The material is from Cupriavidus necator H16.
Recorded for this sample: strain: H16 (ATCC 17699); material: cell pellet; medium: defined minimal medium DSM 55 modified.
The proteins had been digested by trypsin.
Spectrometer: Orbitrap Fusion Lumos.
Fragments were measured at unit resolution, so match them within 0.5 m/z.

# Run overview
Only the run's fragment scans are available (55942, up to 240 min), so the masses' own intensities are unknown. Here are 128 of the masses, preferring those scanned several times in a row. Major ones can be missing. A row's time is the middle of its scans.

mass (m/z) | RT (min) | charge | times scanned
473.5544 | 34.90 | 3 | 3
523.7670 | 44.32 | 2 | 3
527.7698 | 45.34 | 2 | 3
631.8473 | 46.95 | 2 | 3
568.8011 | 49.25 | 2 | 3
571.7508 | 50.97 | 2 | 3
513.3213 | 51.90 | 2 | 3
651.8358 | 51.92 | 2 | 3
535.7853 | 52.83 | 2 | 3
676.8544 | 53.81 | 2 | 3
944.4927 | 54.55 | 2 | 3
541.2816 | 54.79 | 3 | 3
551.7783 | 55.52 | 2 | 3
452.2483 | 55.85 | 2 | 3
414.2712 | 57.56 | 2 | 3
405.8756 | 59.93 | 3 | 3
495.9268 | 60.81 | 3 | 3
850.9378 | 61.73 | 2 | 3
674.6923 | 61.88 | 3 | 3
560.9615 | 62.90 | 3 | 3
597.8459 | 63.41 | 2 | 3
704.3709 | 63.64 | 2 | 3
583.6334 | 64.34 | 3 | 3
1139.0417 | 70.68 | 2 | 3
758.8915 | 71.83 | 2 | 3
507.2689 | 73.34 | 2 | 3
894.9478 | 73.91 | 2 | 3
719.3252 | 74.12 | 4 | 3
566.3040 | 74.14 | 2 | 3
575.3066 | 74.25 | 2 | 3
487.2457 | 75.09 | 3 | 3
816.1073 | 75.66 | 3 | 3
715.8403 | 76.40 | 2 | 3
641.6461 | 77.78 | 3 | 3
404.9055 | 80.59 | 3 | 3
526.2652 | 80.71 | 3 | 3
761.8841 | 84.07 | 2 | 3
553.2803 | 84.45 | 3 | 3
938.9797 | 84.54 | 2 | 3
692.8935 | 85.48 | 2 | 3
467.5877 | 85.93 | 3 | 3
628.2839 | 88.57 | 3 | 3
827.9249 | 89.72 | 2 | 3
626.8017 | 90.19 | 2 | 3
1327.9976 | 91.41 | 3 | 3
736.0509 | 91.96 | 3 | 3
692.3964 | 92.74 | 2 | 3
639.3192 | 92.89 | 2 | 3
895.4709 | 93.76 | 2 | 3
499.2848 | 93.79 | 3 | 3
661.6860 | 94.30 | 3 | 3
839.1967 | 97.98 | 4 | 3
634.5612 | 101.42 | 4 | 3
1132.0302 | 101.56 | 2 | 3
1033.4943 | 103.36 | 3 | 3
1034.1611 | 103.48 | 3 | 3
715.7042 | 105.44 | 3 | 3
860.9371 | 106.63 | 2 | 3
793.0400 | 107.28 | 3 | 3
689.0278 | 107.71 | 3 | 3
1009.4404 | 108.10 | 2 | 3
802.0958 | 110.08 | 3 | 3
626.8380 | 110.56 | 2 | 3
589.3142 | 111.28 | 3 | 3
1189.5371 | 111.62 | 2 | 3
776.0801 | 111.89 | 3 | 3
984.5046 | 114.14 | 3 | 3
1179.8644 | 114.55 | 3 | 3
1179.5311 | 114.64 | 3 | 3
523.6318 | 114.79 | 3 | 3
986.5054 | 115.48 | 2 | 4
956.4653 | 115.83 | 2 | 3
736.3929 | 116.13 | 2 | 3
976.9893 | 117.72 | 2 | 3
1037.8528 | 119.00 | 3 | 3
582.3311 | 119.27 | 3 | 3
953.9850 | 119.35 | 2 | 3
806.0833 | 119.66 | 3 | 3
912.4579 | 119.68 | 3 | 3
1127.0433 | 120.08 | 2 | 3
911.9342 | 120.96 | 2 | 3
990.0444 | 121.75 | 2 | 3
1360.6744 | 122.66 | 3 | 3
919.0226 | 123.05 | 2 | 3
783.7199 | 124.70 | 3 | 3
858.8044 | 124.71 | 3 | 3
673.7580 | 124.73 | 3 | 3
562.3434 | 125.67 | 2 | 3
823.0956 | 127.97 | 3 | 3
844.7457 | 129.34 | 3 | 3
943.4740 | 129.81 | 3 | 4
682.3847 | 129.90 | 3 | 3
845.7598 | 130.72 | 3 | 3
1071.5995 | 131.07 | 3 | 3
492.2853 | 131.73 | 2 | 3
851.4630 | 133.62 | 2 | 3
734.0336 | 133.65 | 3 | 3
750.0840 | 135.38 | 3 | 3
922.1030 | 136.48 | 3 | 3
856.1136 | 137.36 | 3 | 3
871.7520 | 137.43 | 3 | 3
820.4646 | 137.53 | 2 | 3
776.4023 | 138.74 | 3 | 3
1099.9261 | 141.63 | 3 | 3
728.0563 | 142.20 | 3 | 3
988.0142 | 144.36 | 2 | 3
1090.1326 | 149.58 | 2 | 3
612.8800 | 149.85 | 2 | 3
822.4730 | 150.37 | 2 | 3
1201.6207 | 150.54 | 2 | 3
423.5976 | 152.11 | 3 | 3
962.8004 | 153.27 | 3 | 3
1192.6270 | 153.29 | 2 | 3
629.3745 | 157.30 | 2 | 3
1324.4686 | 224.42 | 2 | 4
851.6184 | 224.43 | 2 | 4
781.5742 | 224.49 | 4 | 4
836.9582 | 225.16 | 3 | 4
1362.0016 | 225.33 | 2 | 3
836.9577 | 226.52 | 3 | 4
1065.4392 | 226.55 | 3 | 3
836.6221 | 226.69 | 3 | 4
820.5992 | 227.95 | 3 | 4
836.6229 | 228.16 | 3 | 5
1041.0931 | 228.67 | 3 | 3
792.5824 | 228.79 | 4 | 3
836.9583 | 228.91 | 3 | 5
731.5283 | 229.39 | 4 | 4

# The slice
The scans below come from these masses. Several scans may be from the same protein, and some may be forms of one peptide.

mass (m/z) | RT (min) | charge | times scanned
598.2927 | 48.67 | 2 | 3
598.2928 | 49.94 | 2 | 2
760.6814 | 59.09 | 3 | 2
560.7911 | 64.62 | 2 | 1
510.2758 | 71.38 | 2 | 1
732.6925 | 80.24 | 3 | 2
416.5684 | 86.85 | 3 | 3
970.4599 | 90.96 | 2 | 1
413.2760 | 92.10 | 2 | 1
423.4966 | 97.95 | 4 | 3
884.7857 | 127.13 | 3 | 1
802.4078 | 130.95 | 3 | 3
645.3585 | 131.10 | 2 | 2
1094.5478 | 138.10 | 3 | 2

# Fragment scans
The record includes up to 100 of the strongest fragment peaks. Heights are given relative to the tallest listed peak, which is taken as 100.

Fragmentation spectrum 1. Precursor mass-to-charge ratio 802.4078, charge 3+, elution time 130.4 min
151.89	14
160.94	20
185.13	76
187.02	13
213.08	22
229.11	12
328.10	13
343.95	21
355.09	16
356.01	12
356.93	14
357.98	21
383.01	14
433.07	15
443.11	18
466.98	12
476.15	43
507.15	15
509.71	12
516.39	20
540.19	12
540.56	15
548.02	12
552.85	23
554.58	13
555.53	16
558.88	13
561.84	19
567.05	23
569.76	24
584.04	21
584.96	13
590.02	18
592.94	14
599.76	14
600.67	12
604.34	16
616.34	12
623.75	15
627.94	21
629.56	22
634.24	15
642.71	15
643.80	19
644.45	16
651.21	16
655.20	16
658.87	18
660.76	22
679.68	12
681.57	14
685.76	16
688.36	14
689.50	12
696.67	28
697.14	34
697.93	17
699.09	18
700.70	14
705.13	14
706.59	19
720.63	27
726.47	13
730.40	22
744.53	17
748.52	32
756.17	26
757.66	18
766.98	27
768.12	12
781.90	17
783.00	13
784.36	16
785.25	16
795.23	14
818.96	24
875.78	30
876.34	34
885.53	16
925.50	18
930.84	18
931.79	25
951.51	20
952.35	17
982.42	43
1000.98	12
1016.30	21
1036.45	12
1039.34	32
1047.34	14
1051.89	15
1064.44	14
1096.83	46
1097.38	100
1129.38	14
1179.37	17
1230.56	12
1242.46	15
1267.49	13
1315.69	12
Likeliest peptide: VLDDLVNGRPFDLPSSINRYD (0.99)
Protein: NAD-reducing hydrogenase HoxS subunit delta (hoxY, P22319)
Fragment ions: 567.05 (y4) | 951.51 (y8) | 476.15 (y8++) | 1064.44 (y9) | 1179.37 (y10) | 818.96 (y14++) | 876.34 (y15++) | 925.50 (y16++) | 1039.34 (y18++) | 1097.38 (y19++) | 213.08 (b2) | 328.10 (b3) | 443.11 (b4) | 982.42 (b9) | 540.19 (b10++) | 185.13 (a2)

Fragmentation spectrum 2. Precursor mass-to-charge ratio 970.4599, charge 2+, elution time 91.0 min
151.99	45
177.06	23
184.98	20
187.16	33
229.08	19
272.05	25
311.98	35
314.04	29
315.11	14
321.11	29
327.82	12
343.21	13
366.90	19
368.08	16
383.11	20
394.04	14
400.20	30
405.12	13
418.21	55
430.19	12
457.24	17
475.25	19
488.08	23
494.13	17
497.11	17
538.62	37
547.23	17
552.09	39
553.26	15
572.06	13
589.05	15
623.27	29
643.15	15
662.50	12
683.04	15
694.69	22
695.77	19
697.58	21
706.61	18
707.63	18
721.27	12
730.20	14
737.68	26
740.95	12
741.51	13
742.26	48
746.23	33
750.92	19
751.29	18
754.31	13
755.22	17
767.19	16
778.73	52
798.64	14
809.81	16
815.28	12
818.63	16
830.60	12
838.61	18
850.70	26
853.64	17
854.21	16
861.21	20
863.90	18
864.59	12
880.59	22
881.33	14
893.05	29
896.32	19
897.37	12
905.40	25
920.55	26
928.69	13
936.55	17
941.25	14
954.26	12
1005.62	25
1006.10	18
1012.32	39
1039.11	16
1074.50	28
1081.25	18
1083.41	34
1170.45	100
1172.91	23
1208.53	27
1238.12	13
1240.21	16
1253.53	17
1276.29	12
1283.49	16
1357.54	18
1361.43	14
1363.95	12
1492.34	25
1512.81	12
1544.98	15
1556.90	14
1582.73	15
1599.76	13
Likeliest peptide: LAEAPSYGM(ox)PGVAFDPSSK (0.90)
Protein: ATPase involved in chromosome partitioning (parA2, Q0K5L8)
Fragment ions: 321.11 (y3) | 418.21 (y4) | 751.29 (y7) | 1208.53 (y12) | 778.73 (y15++) | 184.98 (b2) | 314.04 (b3) | 400.20 (y4-H2O)

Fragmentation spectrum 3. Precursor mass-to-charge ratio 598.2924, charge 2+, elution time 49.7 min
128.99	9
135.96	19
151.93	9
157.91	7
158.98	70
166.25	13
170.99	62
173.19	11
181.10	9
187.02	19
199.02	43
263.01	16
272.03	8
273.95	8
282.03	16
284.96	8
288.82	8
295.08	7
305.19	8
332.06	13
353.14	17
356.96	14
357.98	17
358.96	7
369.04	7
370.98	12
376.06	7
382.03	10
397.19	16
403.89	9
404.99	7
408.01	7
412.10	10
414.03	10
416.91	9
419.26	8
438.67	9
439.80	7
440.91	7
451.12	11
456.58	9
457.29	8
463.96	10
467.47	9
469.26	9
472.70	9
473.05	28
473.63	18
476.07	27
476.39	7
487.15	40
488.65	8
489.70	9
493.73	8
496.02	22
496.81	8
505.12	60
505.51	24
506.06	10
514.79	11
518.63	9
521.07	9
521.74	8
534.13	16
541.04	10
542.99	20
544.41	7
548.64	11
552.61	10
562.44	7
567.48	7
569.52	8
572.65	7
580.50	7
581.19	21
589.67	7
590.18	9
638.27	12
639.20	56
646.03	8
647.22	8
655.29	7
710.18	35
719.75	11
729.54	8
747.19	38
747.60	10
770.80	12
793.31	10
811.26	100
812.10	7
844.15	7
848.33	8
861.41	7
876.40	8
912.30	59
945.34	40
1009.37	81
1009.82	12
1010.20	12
Likeliest peptide: SVPTTAYGPM(ox)R (0.99)
Protein: Peptidyl-prolyl cis-trans isomerase (ppiA, Q0KCB1)
Fragment ions: 476.07 (y4) | 639.20 (y5) | 710.18 (y6) | 811.26 (y7) | 912.30 (y8) | 456.58 (y8++) | 1009.37 (y9) | 505.12 (y9++) | 187.02 (b2) | 157.91 (y1-NH3) | 793.31 (y7-H2O) | 158.98 (a2) | 135.96 (immonium Y) | 812.10 (y7 isotope)

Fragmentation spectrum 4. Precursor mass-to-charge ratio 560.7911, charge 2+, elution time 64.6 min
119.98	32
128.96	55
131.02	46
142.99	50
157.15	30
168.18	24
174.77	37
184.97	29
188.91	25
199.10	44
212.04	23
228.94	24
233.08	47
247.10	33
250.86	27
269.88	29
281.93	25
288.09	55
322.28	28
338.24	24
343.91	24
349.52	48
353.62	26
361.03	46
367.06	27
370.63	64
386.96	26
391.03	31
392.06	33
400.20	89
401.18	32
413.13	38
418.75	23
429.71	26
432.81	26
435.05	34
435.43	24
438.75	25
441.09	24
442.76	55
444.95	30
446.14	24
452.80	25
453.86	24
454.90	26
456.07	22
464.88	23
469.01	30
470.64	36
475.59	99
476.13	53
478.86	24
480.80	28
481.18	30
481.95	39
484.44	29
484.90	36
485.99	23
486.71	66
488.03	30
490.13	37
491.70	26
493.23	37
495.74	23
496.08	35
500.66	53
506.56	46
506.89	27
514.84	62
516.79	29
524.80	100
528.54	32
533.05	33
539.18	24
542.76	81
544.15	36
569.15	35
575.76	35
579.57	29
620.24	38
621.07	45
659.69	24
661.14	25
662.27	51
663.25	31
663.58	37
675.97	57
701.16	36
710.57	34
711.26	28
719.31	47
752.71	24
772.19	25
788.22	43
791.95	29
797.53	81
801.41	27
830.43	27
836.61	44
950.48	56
Likeliest peptide: no peptide assigned

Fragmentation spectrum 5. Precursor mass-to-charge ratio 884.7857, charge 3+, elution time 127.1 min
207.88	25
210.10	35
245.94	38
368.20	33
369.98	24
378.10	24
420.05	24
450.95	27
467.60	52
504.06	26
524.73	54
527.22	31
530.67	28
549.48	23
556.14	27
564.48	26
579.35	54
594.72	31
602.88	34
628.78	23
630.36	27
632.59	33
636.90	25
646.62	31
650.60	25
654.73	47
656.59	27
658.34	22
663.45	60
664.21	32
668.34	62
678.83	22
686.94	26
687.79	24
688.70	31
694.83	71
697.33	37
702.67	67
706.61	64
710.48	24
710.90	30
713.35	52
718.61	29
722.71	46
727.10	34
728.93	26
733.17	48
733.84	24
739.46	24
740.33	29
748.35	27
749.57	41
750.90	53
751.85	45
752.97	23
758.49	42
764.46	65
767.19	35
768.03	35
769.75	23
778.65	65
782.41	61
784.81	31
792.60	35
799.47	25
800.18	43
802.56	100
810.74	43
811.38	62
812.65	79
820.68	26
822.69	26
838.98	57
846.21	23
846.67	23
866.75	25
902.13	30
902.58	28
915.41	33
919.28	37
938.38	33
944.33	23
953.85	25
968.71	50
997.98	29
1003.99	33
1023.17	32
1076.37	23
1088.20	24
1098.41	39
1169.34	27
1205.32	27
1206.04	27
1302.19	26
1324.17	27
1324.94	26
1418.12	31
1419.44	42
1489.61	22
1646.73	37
Likeliest peptide: none found

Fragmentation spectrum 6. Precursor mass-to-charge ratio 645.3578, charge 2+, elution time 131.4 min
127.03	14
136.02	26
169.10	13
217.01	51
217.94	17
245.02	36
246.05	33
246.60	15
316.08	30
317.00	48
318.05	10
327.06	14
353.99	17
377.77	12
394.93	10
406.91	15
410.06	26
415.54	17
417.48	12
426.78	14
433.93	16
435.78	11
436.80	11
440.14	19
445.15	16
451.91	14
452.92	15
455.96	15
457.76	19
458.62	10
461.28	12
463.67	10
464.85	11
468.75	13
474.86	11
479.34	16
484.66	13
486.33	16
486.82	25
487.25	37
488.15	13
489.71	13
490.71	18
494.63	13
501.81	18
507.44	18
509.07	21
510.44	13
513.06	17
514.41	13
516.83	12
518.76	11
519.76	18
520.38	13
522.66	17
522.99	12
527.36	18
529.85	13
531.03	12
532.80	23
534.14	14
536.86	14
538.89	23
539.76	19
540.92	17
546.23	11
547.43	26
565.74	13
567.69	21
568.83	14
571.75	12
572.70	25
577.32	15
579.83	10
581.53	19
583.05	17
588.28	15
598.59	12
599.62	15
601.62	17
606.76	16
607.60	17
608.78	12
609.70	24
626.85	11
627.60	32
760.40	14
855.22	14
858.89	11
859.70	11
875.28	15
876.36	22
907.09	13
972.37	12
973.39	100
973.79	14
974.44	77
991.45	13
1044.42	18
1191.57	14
Likeliest peptide: no reliable match

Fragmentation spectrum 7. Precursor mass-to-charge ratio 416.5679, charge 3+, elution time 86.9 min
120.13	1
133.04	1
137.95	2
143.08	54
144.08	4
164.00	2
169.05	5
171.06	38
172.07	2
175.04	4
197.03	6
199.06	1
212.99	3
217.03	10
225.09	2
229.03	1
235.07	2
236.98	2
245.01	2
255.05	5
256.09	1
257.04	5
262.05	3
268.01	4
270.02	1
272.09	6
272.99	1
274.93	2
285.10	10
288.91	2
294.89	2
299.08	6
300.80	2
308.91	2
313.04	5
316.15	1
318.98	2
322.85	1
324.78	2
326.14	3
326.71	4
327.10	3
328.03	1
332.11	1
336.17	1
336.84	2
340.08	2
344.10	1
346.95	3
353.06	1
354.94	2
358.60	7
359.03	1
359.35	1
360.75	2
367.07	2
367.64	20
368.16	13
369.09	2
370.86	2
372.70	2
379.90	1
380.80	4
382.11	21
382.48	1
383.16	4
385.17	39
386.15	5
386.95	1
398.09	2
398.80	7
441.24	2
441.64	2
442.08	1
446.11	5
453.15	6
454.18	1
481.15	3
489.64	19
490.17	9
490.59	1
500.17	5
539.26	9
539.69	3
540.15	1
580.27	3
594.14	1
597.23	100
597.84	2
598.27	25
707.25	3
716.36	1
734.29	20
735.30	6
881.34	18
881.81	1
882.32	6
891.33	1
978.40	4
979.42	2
Likeliest peptide: AVVPFHPDIPR (0.99)
Protein: NAD-reducing hydrogenase HoxS subunit delta (hoxY, P22319)
Fragment ions: 175.04 (y1) | 272.09 (y2) | 385.17 (y3) | 500.17 (y4) | 597.23 (y5) | 299.08 (y5++) | 734.29 (y6) | 367.64 (y6++) | 881.34 (y7) | 441.24 (y7++) | 978.40 (y8) | 489.64 (y8++) | 539.26 (y9++) | 171.06 (b2) | 326.14 (b6++) | 255.05 (y2-NH3) | 143.08 (a2) | 386.15 (y3 isotope) | 735.30 (y6 isotope) | 979.42 (y8 isotope)

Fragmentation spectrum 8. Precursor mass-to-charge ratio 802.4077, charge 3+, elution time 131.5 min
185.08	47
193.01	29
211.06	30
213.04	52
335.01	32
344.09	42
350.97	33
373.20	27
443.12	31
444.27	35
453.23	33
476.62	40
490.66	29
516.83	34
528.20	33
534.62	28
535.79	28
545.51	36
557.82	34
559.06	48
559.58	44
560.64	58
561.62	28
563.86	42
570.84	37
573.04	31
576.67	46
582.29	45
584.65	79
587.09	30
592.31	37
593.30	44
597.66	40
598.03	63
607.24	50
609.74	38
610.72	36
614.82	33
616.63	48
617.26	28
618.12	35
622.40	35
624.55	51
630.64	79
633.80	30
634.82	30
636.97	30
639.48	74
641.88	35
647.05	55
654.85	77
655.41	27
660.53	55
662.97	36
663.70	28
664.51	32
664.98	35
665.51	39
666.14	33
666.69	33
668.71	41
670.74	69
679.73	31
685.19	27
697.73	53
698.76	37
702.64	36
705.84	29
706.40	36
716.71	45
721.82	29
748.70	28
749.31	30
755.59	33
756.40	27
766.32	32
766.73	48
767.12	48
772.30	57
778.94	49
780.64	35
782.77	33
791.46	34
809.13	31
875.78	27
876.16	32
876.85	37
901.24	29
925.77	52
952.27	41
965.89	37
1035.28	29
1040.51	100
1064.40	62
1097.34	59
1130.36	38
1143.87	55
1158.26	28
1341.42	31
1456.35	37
Same precursor as scan 1. The peaks in common include scan 1's b2, b4, y9, y15++, y16++ and y19++.
Likeliest peptide: VLDDLVNGRPFDLPSSINRYD (0.90)
Protein: NAD-reducing hydrogenase HoxS subunit delta (hoxY, P22319)
Fragment ions: 453.23 (y3) | 767.12 (y6) | 1064.40 (y9) | 663.70 (y11++) | 876.16 (y15++) | 925.77 (y16++) | 617.26 (y16+++) | 1097.34 (y19++) | 213.04 (b2) | 443.12 (b4) | 749.31 (y6-H2O) | 185.08 (a2)

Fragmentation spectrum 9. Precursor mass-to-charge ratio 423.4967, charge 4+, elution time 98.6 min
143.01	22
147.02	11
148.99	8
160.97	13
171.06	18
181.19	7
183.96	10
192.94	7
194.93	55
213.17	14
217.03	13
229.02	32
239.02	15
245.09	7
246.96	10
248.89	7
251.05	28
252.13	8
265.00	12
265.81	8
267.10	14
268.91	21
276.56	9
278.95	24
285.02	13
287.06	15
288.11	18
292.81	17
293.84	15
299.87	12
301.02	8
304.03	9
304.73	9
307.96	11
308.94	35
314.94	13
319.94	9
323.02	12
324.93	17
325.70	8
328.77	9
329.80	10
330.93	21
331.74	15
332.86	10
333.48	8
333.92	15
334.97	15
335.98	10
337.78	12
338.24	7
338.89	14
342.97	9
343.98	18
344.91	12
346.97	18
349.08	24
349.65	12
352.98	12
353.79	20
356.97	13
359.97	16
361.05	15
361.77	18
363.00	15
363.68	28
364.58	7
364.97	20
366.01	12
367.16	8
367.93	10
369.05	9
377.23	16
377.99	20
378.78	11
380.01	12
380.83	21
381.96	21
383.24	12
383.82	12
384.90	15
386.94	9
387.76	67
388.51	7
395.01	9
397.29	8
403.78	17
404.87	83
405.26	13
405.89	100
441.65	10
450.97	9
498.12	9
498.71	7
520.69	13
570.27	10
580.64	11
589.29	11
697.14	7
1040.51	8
Relative to scan 7, this peptide measures about 443.28 Da heavier. Recurring here: that scan's b2. Moved by the same mass, divided by the ion's charge: that scan's y5 to 1040.51 (y9 here), y6++ to 589.29 (y10++ here).
Likeliest peptide: AVVPFHPDIPRITTK (0.99)
Protein: NAD-reducing hydrogenase HoxS subunit delta (hoxY, P22319)
Fragment ions: 147.02 (y1) | 1040.51 (y9) | 589.29 (y10++) | 171.06 (b2) | 405.89 (y7-H2O++)

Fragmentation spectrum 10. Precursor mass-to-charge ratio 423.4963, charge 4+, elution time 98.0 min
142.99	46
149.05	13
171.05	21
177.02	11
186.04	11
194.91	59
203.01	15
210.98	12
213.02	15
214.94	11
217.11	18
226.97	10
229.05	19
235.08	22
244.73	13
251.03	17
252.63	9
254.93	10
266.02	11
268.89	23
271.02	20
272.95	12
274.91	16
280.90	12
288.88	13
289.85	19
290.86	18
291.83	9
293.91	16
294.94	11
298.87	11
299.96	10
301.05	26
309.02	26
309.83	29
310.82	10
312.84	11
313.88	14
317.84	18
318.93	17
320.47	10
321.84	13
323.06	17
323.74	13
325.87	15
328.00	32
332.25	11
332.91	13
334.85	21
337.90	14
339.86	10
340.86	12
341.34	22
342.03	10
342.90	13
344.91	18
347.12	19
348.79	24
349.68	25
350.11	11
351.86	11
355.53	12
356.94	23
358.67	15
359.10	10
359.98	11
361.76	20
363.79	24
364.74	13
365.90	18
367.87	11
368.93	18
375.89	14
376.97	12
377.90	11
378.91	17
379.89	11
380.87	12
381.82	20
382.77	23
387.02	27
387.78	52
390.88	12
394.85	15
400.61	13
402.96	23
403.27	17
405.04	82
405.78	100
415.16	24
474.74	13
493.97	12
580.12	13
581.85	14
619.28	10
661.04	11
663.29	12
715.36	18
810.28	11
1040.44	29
Against scan 7, this peptide measures about 443.27 Da heavier. Recurring here: scan 7's b2. Shifted by that mass: scan 7's y2 to 715.36 (y6 here), y5 to 1040.44 (y9 here).
Likeliest peptide: AVVPFHPDIPRITTK (0.90)
Protein: NAD-reducing hydrogenase HoxS subunit delta (hoxY, P22319)
Fragment ions: 715.36 (y6) | 1040.44 (y9) | 171.05 (b2) | 405.78 (y7-H2O++) | 142.99 (a2)

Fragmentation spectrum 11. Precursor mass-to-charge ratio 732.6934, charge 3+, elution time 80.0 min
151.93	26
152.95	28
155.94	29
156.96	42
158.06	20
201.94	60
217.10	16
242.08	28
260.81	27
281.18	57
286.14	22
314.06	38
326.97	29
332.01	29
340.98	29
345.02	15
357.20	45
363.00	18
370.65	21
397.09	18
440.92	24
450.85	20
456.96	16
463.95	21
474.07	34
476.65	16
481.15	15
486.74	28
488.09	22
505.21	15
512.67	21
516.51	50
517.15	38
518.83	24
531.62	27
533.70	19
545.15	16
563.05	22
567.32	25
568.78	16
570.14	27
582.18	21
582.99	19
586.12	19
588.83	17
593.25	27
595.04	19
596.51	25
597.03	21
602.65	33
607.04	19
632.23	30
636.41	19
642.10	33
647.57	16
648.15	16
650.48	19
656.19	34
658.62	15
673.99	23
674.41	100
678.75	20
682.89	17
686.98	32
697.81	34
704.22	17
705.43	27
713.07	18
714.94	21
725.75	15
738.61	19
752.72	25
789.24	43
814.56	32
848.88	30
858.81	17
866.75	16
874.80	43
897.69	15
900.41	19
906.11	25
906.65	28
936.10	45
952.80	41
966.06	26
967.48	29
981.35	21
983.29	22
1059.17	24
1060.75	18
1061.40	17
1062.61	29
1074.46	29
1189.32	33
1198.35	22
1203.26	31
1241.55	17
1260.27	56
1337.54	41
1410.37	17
Likeliest peptide: LAEAPSYGM(ox)PGVAFDPSSKGAK (0.90)
Protein: ATPase involved in chromosome partitioning (parA2, Q0K5L8)
Fragment ions: 201.94 (y4++) | 674.41 (y7) | 789.24 (y8) | 582.18 (y12++) | 814.56 (y16++) | 906.11 (y18++) | 314.06 (b3) | 1189.32 (b12) | 595.04 (b12++) | 156.96 (a2) | 704.22 (y14++ or b14++) | 936.10 (y9 or b9) | 1260.27 (b13 or y13)

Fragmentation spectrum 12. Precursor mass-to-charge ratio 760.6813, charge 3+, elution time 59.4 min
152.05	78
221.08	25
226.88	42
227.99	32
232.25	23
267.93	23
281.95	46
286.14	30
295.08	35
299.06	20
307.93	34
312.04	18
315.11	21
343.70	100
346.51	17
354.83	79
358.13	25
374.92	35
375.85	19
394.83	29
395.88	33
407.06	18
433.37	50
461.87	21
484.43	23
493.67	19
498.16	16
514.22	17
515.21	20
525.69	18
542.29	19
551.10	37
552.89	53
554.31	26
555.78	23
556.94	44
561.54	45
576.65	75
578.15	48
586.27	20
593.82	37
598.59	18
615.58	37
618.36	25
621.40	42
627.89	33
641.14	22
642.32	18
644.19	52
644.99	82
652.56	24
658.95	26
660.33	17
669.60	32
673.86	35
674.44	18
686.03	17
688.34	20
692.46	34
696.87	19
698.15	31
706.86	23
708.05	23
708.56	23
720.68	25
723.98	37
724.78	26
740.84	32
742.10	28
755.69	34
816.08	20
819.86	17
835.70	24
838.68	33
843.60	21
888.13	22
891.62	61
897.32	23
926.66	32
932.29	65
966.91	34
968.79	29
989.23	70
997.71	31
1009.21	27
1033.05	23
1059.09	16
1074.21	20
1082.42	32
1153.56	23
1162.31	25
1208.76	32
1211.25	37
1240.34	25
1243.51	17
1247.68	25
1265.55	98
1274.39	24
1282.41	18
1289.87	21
Likeliest peptide: not identified

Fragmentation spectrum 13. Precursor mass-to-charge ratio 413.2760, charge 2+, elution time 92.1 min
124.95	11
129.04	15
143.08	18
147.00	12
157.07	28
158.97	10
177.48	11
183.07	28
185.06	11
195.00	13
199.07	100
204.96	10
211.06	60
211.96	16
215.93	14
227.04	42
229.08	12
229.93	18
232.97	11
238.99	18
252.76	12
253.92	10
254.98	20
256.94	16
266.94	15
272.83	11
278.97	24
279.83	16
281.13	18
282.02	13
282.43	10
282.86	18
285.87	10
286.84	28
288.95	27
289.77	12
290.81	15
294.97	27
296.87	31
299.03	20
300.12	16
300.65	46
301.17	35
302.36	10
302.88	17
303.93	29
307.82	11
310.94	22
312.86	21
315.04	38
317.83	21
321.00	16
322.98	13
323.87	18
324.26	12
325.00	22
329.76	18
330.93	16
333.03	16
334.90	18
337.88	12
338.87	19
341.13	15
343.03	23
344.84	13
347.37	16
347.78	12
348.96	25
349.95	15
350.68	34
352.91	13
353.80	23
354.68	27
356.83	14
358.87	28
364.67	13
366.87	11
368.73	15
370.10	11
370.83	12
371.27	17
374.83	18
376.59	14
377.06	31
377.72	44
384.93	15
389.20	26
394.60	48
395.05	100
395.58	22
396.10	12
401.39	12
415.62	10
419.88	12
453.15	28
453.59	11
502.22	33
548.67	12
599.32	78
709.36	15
Likeliest peptide: LLPLLEK (0.90)
Protein: NAD-reducing hydrogenase HoxS subunit delta (hoxY, P22319)
Fragment ions: 147.00 (y1) | 389.20 (y3) | 502.22 (y4) | 599.32 (y5) | 300.65 (y5++) | 227.04 (b2) | 324.26 (b3) | 199.07 (a2)

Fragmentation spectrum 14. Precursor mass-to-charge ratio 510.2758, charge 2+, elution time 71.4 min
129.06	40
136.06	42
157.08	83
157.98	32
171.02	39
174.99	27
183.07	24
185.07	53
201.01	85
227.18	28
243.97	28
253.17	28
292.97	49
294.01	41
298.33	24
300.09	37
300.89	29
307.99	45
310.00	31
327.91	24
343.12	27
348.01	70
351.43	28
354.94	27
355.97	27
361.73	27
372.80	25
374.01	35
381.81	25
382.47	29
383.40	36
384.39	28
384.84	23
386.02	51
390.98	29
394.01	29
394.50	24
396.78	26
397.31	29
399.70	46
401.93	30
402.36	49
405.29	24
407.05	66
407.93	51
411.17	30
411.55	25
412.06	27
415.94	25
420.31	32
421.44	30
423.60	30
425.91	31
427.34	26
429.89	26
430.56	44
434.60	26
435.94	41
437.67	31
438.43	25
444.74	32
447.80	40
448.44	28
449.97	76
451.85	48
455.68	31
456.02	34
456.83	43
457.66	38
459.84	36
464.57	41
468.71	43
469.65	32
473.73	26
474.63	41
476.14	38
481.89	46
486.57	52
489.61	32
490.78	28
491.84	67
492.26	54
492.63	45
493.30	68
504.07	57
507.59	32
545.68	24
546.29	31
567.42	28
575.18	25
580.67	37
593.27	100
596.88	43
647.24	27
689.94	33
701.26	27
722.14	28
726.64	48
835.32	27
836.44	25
Likeliest peptide: LALEGELM(ox)K (0.90)
Protein: Propionate--CoA ligase (E6A55_12635, A0AAE5ZEQ5)
Fragment ions: 407.05 (y3) | 593.27 (y5) | 722.14 (y6) | 361.73 (y6++) | 835.32 (y7) | 185.07 (b2) | 298.33 (b3) | 427.34 (b4) | 157.08 (a2)

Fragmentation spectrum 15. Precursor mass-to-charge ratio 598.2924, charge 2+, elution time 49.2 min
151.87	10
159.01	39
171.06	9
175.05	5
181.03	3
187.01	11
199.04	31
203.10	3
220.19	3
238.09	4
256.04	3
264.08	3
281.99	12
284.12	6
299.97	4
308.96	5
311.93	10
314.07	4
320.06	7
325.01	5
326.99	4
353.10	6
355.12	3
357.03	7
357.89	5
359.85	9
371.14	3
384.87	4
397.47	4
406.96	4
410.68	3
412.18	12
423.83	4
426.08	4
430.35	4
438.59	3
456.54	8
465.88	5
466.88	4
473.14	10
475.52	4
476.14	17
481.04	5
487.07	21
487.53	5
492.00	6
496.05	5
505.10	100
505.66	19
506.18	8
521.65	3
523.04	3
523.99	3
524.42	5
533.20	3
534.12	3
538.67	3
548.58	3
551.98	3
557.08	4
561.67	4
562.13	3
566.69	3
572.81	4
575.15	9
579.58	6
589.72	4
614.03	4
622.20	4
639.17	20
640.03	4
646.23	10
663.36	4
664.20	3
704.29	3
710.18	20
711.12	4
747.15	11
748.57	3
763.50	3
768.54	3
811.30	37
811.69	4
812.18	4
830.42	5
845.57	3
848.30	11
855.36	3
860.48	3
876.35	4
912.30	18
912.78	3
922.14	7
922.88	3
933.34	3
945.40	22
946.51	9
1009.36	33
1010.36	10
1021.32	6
Same precursor as scan 3. Shared peaks include scan 3's b2, y4, y5, y6, y7, y8, y9 and y9++.
Likeliest peptide: SVPTTAYGPM(ox)R (0.99)
Protein: Peptidyl-prolyl cis-trans isomerase (ppiA, Q0KCB1)
Fragment ions: 175.05 (y1) | 476.14 (y4) | 639.17 (y5) | 710.18 (y6) | 811.30 (y7) | 912.30 (y8) | 1009.36 (y9) | 505.10 (y9++) | 187.01 (b2) | 284.12 (b3) | 1021.32 (b10) | 622.20 (y5-NH3) | 159.01 (a2) | 256.04 (a3) | 640.03 (y5 isotope) | 711.12 (y6 isotope) | 1010.36 (y9 isotope)

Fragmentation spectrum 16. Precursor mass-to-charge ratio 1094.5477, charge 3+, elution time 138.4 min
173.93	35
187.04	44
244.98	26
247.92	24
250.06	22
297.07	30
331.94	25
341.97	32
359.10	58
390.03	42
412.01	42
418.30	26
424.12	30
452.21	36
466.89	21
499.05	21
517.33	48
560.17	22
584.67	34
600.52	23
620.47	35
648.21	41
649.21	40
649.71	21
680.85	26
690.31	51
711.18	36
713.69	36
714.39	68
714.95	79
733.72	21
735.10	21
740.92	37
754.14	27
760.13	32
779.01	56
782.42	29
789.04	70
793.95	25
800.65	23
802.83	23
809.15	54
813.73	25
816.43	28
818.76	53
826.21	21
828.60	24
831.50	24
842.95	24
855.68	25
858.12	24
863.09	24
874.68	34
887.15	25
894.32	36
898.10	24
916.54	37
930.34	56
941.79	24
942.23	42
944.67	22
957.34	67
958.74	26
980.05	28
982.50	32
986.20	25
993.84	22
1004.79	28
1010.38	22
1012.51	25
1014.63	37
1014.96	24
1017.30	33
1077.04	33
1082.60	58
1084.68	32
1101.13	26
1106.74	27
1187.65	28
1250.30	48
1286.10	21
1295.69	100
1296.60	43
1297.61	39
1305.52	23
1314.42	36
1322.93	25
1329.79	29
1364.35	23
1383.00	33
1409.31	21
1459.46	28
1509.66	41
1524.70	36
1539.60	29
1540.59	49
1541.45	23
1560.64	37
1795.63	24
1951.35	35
Likeliest peptide: AM(ox)QAVAEGRDPGDLTTIEDPGALEQLQAALKG (0.90)
Protein: Propionate--CoA ligase (E6A55_12635, A0AAE5ZEQ5)
Fragment ions: 828.60 (y8) | 957.34 (y9) | 1295.69 (y13) | 1383.00 (y27++) | 418.30 (b4) | 517.33 (b5) | 930.34 (b9) | 1314.42 (b13) | 714.39 (b14++) | 993.84 (b19++) | 1106.74 (b22++) | 499.05 (b5-H2O) | 863.09 (b17-H2O++) | 560.17 (a6) | 1539.60 (y15 or b30++) | 1296.60 (y13 isotope)

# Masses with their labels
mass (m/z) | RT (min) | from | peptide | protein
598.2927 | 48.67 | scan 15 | SVPTTAYGPM(ox)R | ppiA
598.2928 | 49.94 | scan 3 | SVPTTAYGPM(ox)R | ppiA
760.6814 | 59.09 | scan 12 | no label | -
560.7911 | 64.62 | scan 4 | no label | -
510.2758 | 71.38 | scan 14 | LALEGELM(ox)K | Propionate--CoA ligase (A0AAE5ZEQ5)
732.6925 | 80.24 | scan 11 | LAEAPSYGM(ox)PGVAFDPSSKGAK | parA2
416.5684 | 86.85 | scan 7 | AVVPFHPDIPR | hoxY
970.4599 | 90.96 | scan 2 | LAEAPSYGM(ox)PGVAFDPSSK | parA2
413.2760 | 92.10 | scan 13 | LLPLLEK | hoxY
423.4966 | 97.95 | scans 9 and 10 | AVVPFHPDIPRITTK | hoxY
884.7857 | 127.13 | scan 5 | no label | -
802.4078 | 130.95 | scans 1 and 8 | VLDDLVNGRPFDLPSSINRYD | hoxY
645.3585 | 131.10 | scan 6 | no label | -
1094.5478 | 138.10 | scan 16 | AM(ox)QAVAEGRDPGDLTTIEDPGALEQLQAALKG | Propionate--CoA ligase (A0AAE5ZEQ5)

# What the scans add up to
- Scans 1, 7, 8, 9, 10 and 13: 4 peptides of NAD-reducing hydrogenase HoxS subunit delta (hoxY, P22319). These scans cover residues 55-61, 148-162 and 189-209 of its 209 residues.
- Scans 2 and 11: 2 peptides of ATPase involved in chromosome partitioning (parA2, Q0K5L8). These scans cover residues 219-240 of its 257 residues.
- Scans 14 and 16: 2 peptides of Propionate--CoA ligase (E6A55_12635, A0AAE5ZEQ5). These scans cover residues 567-575 and 608-639 of its 639 residues.